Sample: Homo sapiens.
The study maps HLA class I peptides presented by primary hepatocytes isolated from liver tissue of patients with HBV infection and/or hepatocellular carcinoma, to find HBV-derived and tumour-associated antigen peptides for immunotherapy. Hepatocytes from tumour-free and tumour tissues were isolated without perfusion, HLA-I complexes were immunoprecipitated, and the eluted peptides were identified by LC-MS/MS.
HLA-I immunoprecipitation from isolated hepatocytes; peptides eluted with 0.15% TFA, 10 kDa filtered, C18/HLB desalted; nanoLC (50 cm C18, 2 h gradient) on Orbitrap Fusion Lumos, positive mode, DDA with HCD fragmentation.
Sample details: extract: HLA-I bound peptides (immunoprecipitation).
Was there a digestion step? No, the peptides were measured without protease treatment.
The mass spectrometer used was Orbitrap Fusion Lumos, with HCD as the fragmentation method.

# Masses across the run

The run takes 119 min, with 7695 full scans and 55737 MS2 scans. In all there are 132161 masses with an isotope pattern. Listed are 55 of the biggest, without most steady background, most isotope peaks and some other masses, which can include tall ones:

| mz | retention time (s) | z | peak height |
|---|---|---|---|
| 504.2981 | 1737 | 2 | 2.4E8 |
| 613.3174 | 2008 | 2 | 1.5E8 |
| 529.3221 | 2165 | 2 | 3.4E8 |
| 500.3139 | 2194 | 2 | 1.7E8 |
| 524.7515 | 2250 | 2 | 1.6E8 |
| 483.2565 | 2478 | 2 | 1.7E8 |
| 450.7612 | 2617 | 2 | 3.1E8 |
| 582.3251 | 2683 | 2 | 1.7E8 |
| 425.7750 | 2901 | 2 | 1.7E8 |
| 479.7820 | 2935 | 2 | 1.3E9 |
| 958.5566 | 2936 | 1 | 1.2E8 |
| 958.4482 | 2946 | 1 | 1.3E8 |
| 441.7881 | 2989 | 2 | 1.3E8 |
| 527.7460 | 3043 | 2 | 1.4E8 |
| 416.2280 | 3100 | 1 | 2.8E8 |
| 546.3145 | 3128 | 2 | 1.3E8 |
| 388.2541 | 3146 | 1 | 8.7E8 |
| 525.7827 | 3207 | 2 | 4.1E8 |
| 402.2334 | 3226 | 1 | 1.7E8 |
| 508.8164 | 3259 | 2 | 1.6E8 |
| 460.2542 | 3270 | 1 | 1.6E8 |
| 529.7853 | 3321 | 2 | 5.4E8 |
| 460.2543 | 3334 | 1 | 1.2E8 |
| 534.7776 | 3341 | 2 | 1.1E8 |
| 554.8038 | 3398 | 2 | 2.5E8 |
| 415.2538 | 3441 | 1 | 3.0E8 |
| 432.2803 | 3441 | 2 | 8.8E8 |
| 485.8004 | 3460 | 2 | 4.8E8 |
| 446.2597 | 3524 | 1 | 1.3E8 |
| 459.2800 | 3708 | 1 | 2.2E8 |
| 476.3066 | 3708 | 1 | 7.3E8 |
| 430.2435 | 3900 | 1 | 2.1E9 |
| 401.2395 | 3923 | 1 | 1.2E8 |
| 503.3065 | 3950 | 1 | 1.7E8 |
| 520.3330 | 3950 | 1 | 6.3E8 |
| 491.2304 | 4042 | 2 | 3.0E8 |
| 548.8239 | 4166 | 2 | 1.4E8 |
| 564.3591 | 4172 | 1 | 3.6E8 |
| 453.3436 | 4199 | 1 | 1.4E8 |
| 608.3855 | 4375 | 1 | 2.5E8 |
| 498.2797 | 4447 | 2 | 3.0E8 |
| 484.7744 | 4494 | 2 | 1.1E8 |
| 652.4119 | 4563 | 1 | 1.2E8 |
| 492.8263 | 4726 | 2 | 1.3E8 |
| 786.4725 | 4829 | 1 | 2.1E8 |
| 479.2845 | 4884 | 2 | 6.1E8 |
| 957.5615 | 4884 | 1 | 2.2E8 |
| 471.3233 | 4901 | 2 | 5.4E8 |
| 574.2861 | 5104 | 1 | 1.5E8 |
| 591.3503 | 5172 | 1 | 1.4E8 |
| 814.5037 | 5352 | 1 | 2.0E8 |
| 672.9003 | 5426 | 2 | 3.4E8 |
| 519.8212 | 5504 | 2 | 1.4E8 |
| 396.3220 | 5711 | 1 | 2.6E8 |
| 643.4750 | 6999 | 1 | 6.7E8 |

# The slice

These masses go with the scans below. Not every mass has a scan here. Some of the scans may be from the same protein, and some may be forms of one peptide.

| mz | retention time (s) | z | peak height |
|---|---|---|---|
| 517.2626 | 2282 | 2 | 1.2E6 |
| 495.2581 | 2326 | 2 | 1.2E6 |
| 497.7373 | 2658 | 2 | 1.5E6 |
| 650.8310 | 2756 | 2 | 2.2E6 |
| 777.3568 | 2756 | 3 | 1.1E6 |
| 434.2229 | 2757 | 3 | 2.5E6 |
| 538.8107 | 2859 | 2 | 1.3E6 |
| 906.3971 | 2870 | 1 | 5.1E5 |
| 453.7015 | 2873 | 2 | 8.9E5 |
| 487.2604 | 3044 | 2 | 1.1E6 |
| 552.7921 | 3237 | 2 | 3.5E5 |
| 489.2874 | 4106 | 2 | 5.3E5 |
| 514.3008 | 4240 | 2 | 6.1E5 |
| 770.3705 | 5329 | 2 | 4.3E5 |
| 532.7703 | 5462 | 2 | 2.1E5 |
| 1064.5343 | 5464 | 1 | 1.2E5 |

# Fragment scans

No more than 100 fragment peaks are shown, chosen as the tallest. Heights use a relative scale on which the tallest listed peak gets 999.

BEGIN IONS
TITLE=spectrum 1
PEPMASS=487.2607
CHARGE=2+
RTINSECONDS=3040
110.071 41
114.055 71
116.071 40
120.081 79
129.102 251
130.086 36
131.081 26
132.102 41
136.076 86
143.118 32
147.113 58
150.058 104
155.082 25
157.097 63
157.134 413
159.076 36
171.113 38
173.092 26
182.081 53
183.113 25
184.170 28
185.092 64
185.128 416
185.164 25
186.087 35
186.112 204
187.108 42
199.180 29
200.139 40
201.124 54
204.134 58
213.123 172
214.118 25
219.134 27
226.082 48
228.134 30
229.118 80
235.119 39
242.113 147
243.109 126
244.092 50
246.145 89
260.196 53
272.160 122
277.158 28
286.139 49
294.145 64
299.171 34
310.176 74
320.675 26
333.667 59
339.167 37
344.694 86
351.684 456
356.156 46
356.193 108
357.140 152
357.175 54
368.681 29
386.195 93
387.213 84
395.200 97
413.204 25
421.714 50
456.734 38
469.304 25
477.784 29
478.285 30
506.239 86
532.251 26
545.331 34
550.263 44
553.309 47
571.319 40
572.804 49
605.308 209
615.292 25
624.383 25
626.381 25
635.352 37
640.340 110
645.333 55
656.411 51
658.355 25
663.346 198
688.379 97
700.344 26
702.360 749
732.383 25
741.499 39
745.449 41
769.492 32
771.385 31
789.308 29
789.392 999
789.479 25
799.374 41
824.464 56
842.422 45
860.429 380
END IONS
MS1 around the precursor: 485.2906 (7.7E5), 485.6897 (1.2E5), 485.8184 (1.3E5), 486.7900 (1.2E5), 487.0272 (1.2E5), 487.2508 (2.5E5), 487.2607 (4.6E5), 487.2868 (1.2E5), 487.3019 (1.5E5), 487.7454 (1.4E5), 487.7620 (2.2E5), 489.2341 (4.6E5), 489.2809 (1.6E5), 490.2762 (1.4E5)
Labelled peaks: 131.081 (internal AS-CO); 150.058 (y1); 157.097 (internal SP-CO); 157.134 (a2); 159.076 (internal AS); 185.092 (internal SP); 185.128 (b2); 272.160 (b3); 351.684 (y6++); 386.195 (y7-H2O++); 395.200 (y7++); 421.714 (y8-H2O++); 506.239 (y4); 553.309 (internal PVRAE); 605.308 (y5); 624.383 (b6); 702.360 (y6); 771.385 (y7-H2O); 789.392 (y7); 824.464 (b8); 842.422 (y8-H2O); 860.429 (y8)
Top hit: LASPVRAEM - very high
From: Alpha-2-macroglobulin (A2M, Q7SIH1, Bos taurus), a common contaminant

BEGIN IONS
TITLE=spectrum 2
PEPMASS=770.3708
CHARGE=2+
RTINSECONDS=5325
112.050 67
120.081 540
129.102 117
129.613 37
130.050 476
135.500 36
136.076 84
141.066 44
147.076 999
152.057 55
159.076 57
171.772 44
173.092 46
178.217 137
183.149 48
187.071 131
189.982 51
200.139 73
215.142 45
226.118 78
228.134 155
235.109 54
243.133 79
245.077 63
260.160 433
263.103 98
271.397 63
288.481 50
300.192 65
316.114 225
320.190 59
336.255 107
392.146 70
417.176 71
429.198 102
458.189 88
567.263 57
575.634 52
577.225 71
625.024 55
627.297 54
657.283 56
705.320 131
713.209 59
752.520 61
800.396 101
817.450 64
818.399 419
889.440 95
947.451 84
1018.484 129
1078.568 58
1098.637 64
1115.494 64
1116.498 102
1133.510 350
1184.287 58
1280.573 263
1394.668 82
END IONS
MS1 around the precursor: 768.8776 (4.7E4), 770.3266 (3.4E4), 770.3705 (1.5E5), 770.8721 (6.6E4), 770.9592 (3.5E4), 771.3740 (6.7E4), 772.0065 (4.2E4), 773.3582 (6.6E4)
Labelled peaks: 120.081 (immonium F); 130.050 (y1-NH3); 147.076 (y1); 159.076 (a2); 187.071 (b2); 235.109 (internal DF-CO); 243.133 (y2-NH3); 245.077 (internal DE); 260.160 (y2); 263.103 (internal DF); 316.114 (b3); 392.146 (internal DEF); 429.198 (internal LAED); 567.263 (b10++); 577.225 (b5); 705.320 (b6); 800.396 (b7-H2O); 818.399 (b7); 889.440 (b8); 1018.484 (b9); 1115.494 (b10-H2O); 1133.510 (b10); 1280.573 (b11)
Top hit: ADEFNKLAEDFLQ - very high
From: Serine hydrolase BPHL (BPHL, Q86WA6)

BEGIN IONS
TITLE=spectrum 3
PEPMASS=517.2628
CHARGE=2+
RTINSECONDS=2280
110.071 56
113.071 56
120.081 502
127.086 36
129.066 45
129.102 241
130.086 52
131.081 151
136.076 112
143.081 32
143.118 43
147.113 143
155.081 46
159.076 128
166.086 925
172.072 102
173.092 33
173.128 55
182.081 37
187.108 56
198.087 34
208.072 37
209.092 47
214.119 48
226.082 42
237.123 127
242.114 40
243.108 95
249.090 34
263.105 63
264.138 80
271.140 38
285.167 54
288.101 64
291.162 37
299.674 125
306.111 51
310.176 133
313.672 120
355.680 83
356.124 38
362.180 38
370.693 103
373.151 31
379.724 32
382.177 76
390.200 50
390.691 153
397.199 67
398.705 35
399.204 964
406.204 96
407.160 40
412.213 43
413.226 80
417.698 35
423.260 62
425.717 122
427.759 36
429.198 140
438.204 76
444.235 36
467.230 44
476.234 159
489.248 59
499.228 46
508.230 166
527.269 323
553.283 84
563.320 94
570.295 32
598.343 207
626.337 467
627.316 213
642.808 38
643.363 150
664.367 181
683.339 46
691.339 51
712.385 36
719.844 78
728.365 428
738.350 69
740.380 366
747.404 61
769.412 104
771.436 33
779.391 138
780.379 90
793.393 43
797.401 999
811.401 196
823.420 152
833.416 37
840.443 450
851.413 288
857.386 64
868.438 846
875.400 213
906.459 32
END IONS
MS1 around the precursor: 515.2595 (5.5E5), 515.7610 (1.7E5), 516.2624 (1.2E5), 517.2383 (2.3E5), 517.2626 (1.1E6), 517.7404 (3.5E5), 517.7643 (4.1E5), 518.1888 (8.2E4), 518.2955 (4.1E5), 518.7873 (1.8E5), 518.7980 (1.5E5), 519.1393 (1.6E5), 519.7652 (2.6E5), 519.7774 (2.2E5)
Labelled peaks: 120.081 (immonium F); 129.066 (internal GA); 166.086 (y1); 172.072 (internal NG); 214.119 (internal NV); 237.123 (y2); 243.108 (internal QN); 264.138 (b4++); 271.140 (internal VNG); 285.167 (b2); 313.672 (b5++); 362.180 (b6-NH3++); 370.693 (b6++); 390.200 (b7-H2O++); 390.691 (b7-NH3++); 399.204 (b7++); 413.226 (b3); 425.717 (b8-H2O++); 527.269 (b4); 598.343 (a5); 626.337 (b5); 712.385 (a6); 740.380 (b6); 769.412 (a7); 779.391 (b7-H2O); 780.379 (b7-NH3); 797.401 (b7); 840.443 (a8); 851.413 (b8-NH3); 868.438 (b8)
Top hit: RQQNVNGAF - very high
From: Protein lyl-1 (LYL1, P12980) (or a close relative)

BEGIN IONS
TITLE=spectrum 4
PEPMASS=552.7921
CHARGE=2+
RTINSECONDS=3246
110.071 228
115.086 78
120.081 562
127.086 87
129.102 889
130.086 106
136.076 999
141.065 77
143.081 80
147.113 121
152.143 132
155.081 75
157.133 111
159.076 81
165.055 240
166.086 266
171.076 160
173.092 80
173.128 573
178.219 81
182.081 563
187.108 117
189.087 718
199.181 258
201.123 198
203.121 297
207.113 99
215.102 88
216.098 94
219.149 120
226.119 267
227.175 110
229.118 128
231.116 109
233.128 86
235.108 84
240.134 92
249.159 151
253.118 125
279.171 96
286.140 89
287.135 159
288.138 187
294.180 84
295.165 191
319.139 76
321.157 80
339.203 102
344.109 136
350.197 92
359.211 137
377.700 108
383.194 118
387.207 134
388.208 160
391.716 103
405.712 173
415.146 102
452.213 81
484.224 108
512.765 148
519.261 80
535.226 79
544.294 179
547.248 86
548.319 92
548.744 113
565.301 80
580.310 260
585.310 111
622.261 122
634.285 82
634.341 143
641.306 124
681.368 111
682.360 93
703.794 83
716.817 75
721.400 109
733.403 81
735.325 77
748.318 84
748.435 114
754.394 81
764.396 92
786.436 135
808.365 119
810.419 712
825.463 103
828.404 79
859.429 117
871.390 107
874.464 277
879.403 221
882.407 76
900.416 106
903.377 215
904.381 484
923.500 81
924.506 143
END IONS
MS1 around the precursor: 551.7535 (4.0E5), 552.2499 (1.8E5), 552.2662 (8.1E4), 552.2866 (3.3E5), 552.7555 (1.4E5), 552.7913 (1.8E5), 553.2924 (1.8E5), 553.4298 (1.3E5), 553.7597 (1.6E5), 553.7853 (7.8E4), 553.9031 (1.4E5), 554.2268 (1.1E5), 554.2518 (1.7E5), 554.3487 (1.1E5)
Labelled peaks: 136.076 (immonium Y); 182.081 (y1); 203.121 (a2); 231.116 (b2); 295.165 (y2); 339.203 (internal PQI); 359.211 (b3); 405.712 (b7++); 452.213 (internal PEPQ); 565.301 (internal PEPQI); 585.310 (b5); 682.360 (b6); 810.419 (b7); 874.464 (y7); 923.500 (b8)
Top hit: MVKPEPQIY - very high
From: Bifunctional epoxide hydrolase 2 (EPHX2, P34913)

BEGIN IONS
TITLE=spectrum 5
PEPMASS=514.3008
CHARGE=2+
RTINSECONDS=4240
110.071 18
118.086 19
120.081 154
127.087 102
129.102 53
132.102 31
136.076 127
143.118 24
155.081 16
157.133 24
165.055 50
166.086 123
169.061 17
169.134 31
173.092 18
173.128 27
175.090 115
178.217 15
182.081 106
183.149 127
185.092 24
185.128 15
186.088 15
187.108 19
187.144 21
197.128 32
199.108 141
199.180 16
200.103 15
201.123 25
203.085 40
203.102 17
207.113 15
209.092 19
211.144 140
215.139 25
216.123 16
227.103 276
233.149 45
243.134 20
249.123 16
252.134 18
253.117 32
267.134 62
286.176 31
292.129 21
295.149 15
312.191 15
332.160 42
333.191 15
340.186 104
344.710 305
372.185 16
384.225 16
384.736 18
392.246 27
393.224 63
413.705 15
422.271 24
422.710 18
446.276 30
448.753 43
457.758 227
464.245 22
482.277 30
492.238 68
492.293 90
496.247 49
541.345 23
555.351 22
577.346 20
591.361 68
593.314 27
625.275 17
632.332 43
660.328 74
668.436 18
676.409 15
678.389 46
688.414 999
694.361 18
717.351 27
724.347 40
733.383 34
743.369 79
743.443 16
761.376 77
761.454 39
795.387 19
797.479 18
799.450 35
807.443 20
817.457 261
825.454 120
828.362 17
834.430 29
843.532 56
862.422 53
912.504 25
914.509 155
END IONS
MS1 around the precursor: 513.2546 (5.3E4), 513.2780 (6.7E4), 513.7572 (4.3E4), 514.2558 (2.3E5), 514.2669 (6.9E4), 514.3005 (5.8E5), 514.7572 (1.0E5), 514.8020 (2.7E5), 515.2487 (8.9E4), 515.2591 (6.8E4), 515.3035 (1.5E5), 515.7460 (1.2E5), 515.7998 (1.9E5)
Labelled peaks: 120.081 (immonium F); 166.086 (y1); 169.134 (internal PV-CO); 183.149 (a2); 197.128 (internal PV); 199.108 (internal PE-CO); 209.092 (internal PE-H2O); 211.144 (b2); 227.103 (internal PE); 312.191 (a3); 340.186 (b3); 344.710 (y6++); 393.224 (y3); 448.753 (y8-H2O++); 457.758 (y8++); 492.293 (y4); 591.361 (y5); 688.414 (y6); 799.450 (y7-H2O); 817.457 (y7); 914.509 (y8)
Top hit: LPEPVVARF - very high
From: Adipocyte enhancer-binding protein 1 (AEBP1, Q8IUX7)

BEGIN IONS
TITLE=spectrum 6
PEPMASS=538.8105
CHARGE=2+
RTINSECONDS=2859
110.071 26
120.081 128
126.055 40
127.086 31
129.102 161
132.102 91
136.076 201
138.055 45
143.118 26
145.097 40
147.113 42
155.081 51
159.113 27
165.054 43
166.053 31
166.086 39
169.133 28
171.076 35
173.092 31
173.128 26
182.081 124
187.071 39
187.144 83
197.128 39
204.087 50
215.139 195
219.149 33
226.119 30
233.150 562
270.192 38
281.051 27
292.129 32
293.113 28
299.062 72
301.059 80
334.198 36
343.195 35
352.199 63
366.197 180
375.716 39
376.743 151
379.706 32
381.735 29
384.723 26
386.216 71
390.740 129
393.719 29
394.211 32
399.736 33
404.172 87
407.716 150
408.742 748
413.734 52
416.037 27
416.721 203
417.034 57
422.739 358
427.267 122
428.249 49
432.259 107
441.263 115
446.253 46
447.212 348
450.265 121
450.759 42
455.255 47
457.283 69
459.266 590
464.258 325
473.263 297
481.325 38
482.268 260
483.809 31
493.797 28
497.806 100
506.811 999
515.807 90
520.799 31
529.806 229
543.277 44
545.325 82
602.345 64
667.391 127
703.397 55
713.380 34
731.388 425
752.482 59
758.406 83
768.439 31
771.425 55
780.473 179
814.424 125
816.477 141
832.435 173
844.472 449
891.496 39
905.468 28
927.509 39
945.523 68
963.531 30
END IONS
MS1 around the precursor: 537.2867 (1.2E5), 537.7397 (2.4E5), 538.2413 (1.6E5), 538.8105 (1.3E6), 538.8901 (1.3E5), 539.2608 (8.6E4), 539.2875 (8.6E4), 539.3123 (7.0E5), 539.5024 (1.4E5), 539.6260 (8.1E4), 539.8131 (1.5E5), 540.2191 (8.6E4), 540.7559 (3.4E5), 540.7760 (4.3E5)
Labelled peaks: 132.102 (y1); 215.139 (y2-H2O); 233.150 (y2); 270.192 (b2); 366.197 (b6++); 413.734 (b7-H2O++); 422.739 (b7++); 428.249 (internal KGEI); 464.258 (b8-H2O++); 473.263 (b8++); 481.325 (b4-CH4SO); 506.811 (precursor-CH4SO++); 529.806 (precursor-H2O++); 545.325 (b4); 602.345 (b5); 667.391 (b6-CH4SO); 703.397 (a6); 713.380 (b6-H2O); 731.388 (b6); 780.473 (b7-CH4SO); 816.477 (a7); 844.472 (b7); 927.509 (b8-H2O); 945.523 (b8)
Top hit: RLM[Oxidation]KGEITL - very high
From: Bifunctional epoxide hydrolase 2 (EPHX2, P34913)

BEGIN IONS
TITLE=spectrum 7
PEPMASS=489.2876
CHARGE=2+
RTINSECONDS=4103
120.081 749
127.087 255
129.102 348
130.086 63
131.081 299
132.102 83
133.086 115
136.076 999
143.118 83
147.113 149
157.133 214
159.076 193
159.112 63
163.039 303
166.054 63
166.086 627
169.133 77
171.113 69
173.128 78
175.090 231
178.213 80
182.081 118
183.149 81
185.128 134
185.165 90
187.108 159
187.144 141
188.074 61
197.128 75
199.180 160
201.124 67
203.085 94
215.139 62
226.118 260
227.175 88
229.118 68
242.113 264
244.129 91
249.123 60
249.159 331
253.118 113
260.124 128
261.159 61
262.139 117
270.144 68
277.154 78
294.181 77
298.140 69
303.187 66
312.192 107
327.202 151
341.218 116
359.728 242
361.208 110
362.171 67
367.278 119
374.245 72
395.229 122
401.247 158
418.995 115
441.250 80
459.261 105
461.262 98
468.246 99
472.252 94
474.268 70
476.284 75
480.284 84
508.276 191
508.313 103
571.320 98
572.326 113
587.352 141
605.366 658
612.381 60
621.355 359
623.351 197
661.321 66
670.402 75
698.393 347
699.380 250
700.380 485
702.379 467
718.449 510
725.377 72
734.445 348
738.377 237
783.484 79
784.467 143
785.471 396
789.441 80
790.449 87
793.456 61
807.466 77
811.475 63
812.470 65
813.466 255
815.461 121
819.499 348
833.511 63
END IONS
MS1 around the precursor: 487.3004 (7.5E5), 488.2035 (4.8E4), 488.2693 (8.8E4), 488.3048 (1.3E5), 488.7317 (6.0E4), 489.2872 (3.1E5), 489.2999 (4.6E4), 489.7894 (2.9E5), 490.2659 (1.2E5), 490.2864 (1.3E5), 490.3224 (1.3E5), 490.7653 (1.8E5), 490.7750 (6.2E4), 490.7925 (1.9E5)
Labelled peaks: 120.081 (immonium F); 129.102 (y1-H2O); 130.086 (y1-NH3); 131.081 (a2); 147.113 (y1); 159.076 (b2); 242.113 (b3-H2O); 260.124 (b3); 277.154 (y2-NH3); 294.181 (y2); 303.187 (y5++); 312.192 (internal TLP); 359.728 (y6++); 395.229 (y3); 401.247 (y7-H2O++); 459.261 (internal PITF); 480.284 (precursor-H2O++); 508.313 (y4); 587.352 (y5-H2O); 605.366 (y5); 718.449 (y6); 819.499 (y7)
Top hit: SATLPITFK - very high
From: Excitatory amino acid transporter 5 (SLC1A7, O00341) (or a close relative)

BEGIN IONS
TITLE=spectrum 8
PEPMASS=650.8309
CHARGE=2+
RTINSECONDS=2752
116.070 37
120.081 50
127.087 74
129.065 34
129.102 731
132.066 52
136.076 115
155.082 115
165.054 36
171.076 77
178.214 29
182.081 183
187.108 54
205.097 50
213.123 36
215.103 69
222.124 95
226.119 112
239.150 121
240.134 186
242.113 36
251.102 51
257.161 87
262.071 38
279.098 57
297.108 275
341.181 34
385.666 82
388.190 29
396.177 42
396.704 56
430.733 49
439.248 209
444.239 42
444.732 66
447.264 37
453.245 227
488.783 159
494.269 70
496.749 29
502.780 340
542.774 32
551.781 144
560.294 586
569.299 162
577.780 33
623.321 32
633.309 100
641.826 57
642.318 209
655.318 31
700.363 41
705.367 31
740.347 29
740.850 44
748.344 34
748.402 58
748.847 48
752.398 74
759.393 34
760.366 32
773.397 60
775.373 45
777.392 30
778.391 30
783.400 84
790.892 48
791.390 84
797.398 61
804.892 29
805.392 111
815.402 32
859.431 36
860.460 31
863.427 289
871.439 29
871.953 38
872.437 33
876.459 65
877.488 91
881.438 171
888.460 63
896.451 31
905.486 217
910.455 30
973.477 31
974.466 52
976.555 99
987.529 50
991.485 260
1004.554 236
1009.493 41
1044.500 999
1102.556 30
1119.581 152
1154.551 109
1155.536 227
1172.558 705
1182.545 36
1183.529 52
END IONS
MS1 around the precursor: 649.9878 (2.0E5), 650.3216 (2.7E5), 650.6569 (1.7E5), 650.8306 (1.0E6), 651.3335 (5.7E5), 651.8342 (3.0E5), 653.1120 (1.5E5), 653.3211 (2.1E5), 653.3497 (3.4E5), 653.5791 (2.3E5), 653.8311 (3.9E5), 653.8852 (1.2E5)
Labelled peaks: 136.076 (immonium Y); 182.081 (y1); 187.108 (internal VD-CO); 215.103 (internal VD); 239.150 (b2-H2O); 240.134 (b2-NH3); 257.161 (b2); 279.098 (y2-H2O); 297.108 (y2); 388.190 (b6-NH3++); 396.177 (y3); 396.704 (b6++); 444.239 (b7-H2O++); 444.732 (b7-NH3++); 453.245 (b7++); 494.269 (b8-NH3++); 502.780 (b8++); 551.781 (b9-NH3++); 560.294 (b9++); 577.780 (y9-H2O++); 641.826 (precursor-H2O++); 642.318 (precursor-NH3++); 705.367 (b5); 752.398 (y6); 775.373 (b6-NH3); 863.427 (y7-H2O); 877.488 (a7); 881.438 (y7); 888.460 (b7-NH3); 905.486 (b7); 976.555 (a8); 987.529 (b8-NH3); 1004.554 (b8); 1044.500 (y8); 1102.556 (b9-NH3); 1119.581 (b9); 1154.551 (y9-H2O); 1155.536 (y9-NH3); 1172.558 (y9)
Top hit: KQYERSIVDY - very high
From: Alpha-actinin-4 (ACTN4, O43707)

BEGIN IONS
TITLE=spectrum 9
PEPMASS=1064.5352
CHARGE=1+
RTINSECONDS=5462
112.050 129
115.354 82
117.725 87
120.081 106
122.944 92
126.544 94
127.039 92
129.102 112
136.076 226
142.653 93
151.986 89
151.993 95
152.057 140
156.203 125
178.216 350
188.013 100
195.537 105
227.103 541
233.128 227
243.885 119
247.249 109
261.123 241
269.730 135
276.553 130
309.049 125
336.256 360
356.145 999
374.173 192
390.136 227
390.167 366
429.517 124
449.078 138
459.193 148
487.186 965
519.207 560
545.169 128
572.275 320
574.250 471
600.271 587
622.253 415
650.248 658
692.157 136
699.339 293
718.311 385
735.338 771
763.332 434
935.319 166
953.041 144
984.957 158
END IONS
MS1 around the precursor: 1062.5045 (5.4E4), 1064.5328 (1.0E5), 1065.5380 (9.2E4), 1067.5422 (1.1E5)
Labelled peaks: 136.076 (immonium Y); 233.128 (a2); 261.123 (b2); 356.145 (internal PEE); 374.173 (internal EMI); 390.167 (b3); 487.186 (internal PEEM); 519.207 (b4); 600.271 (internal PEEMI); 622.253 (a5); 650.248 (b5); 699.339 (internal PEEMIV); 735.338 (a6); 763.332 (b6)
Top hit: YPEEMIVAL - very high
From: Regulation of nuclear pre-mRNA domain-containing protein 2 (RPRD2, Q5VT52)

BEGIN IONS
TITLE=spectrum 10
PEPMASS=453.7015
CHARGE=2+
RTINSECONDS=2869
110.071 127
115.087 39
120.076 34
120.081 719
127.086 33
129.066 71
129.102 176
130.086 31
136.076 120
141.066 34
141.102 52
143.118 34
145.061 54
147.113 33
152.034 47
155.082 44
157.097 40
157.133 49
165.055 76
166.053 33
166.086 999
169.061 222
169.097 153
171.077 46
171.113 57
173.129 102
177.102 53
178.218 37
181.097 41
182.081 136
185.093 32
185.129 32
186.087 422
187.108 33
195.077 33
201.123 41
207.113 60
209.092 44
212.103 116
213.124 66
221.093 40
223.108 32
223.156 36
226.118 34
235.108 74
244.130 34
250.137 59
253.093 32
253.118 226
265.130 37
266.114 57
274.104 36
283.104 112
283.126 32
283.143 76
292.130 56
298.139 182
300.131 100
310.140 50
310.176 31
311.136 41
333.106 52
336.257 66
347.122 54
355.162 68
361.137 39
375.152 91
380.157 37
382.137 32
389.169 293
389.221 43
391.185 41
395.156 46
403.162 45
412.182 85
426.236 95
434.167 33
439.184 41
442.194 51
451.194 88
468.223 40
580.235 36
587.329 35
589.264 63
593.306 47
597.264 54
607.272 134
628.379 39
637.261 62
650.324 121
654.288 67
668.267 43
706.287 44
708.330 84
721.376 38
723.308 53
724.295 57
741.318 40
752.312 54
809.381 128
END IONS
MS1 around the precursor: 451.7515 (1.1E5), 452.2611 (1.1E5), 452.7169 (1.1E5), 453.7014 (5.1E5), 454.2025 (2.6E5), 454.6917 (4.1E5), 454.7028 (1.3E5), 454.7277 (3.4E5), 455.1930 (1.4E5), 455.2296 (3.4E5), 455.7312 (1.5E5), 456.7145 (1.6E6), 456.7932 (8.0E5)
Labelled peaks: 120.081 (immonium F); 141.102 (internal PA-CO); 145.061 (internal GS); 166.086 (y1); 169.061 (b2-NH3); 169.097 (internal PA); 186.087 (b2); 212.103 (internal NP); 235.108 (y2-H2O); 253.118 (y2); 274.104 (internal EGS); 283.104 (b3-NH3); 283.143 (internal NPA); 292.130 (y3-H2O); 298.139 (internal PAE); 300.131 (b3); 310.140 (y3); 355.162 (internal PAEG); 380.157 (b4-NH3); 412.182 (internal NPAE); 439.184 (y4); 442.194 (internal PAEGS); 451.194 (b5-NH3); 468.223 (b5); 580.235 (b6-NH3); 589.264 (y6-H2O); 597.264 (b6); 607.272 (y6); 637.261 (b7-NH3); 654.288 (b7); 723.308 (b8-H2O); 724.295 (b8-NH3); 741.318 (b8)
Top hit: GQNPAEGSF - very high
From: E3 ubiquitin-protein ligase RNF6 (RNF6, Q9Y252)

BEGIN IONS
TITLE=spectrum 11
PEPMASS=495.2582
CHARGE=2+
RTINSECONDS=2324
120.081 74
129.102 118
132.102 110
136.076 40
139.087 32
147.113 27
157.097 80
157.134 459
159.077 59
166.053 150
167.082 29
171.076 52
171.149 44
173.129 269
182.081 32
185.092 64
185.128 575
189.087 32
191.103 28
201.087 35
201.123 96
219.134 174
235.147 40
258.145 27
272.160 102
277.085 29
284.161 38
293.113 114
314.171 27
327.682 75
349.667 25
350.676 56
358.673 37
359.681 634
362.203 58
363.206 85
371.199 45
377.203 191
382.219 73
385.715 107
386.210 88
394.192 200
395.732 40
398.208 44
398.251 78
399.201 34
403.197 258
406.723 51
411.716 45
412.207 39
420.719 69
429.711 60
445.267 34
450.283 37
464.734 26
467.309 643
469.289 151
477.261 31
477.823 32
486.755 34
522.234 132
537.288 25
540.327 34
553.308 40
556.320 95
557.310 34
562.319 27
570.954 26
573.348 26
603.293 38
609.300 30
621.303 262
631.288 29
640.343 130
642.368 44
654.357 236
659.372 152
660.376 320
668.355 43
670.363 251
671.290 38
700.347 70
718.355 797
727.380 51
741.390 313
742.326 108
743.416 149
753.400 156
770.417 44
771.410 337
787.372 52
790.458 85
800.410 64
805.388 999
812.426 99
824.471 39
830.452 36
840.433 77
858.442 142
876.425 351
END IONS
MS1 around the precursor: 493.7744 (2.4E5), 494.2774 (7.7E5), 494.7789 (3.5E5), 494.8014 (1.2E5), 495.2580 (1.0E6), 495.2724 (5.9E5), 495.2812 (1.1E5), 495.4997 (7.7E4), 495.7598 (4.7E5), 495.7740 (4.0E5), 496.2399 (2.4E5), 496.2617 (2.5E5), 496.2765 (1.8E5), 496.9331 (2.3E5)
Against scan 1, the neutral mass is about 16.00 Da heavier. Recurring here: scan 1's b2 and b3. Shifted by that mass, divided by the ion's charge: that scan's y1 to 166.053, y4 to 522.234, y5 to 621.303, y6 to 718.355, y6++ to 359.681.
Labelled peaks: 157.097 (internal SP-CO); 157.134 (a2); 159.077 (internal AS); 166.053 (y1); 167.082 (internal SP-H2O); 185.092 (internal SP); 185.128 (b2); 201.087 (internal AE); 272.160 (b3); 277.085 (y2-H2O); 284.161 (internal SPV); 327.682 (y6-CH4SO++); 350.676 (y6-H2O++); 359.681 (y6++); 371.199 (y7-CH4SO++); 394.192 (y7-H2O++); 403.197 (y7++); 429.711 (y8-H2O++); 522.234 (y4); 553.308 (internal PVRAE); 603.293 (y5-H2O); 621.303 (y5); 654.357 (y6-CH4SO); 700.347 (y6-H2O); 718.355 (y6); 741.390 (y7-CH4SO); 787.372 (y7-H2O); 805.388 (y7); 812.426 (y8-CH4SO); 876.425 (y8)
Top hit: LASPVRAEM[Oxidation] - very high
From: Alpha-2-macroglobulin (A2M, Q7SIH1, Bos taurus), a common contaminant

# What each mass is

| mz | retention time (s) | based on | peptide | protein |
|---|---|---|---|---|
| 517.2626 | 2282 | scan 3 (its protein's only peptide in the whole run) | RQQNVNGAF | LYL1 (or a close relative) (rests on one peptide) |
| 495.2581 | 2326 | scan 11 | LASPVRAEM[Oxidation] | A2M of Bos taurus, a contaminant |
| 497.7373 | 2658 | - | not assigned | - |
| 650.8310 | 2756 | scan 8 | KQYERSIVDY | ACTN4 |
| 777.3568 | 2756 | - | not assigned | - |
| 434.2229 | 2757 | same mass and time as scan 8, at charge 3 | KQYERSIVDY | ACTN4 |
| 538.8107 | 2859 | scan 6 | RLM[Oxidation]KGEITL | EPHX2 |
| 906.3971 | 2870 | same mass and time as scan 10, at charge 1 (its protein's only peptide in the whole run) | GQNPAEGSF | RNF6 (rests on one peptide) |
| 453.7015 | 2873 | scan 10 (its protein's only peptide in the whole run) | GQNPAEGSF | RNF6 (rests on one peptide) |
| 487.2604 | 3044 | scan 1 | LASPVRAEM | A2M of Bos taurus, a contaminant |
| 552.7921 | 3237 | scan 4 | MVKPEPQIY | EPHX2 |
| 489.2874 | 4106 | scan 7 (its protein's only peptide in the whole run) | SATLPITFK | SLC1A7 (or a close relative) (rests on one peptide) |
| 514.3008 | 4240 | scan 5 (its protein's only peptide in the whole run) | LPEPVVARF | AEBP1 (rests on one peptide) |
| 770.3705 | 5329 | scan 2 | ADEFNKLAEDFLQ | BPHL |
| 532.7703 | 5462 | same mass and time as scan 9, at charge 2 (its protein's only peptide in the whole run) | YPEEMIVAL | RPRD2 (rests on one peptide) |
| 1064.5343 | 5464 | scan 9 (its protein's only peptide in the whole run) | YPEEMIVAL | RPRD2 (rests on one peptide) |

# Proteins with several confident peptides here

- Scans 4 and 6: 2 peptides of Bifunctional epoxide hydrolase 2 (EPHX2, P34913). These scans cover residues 52-60 and 158-166 of its 555 residues.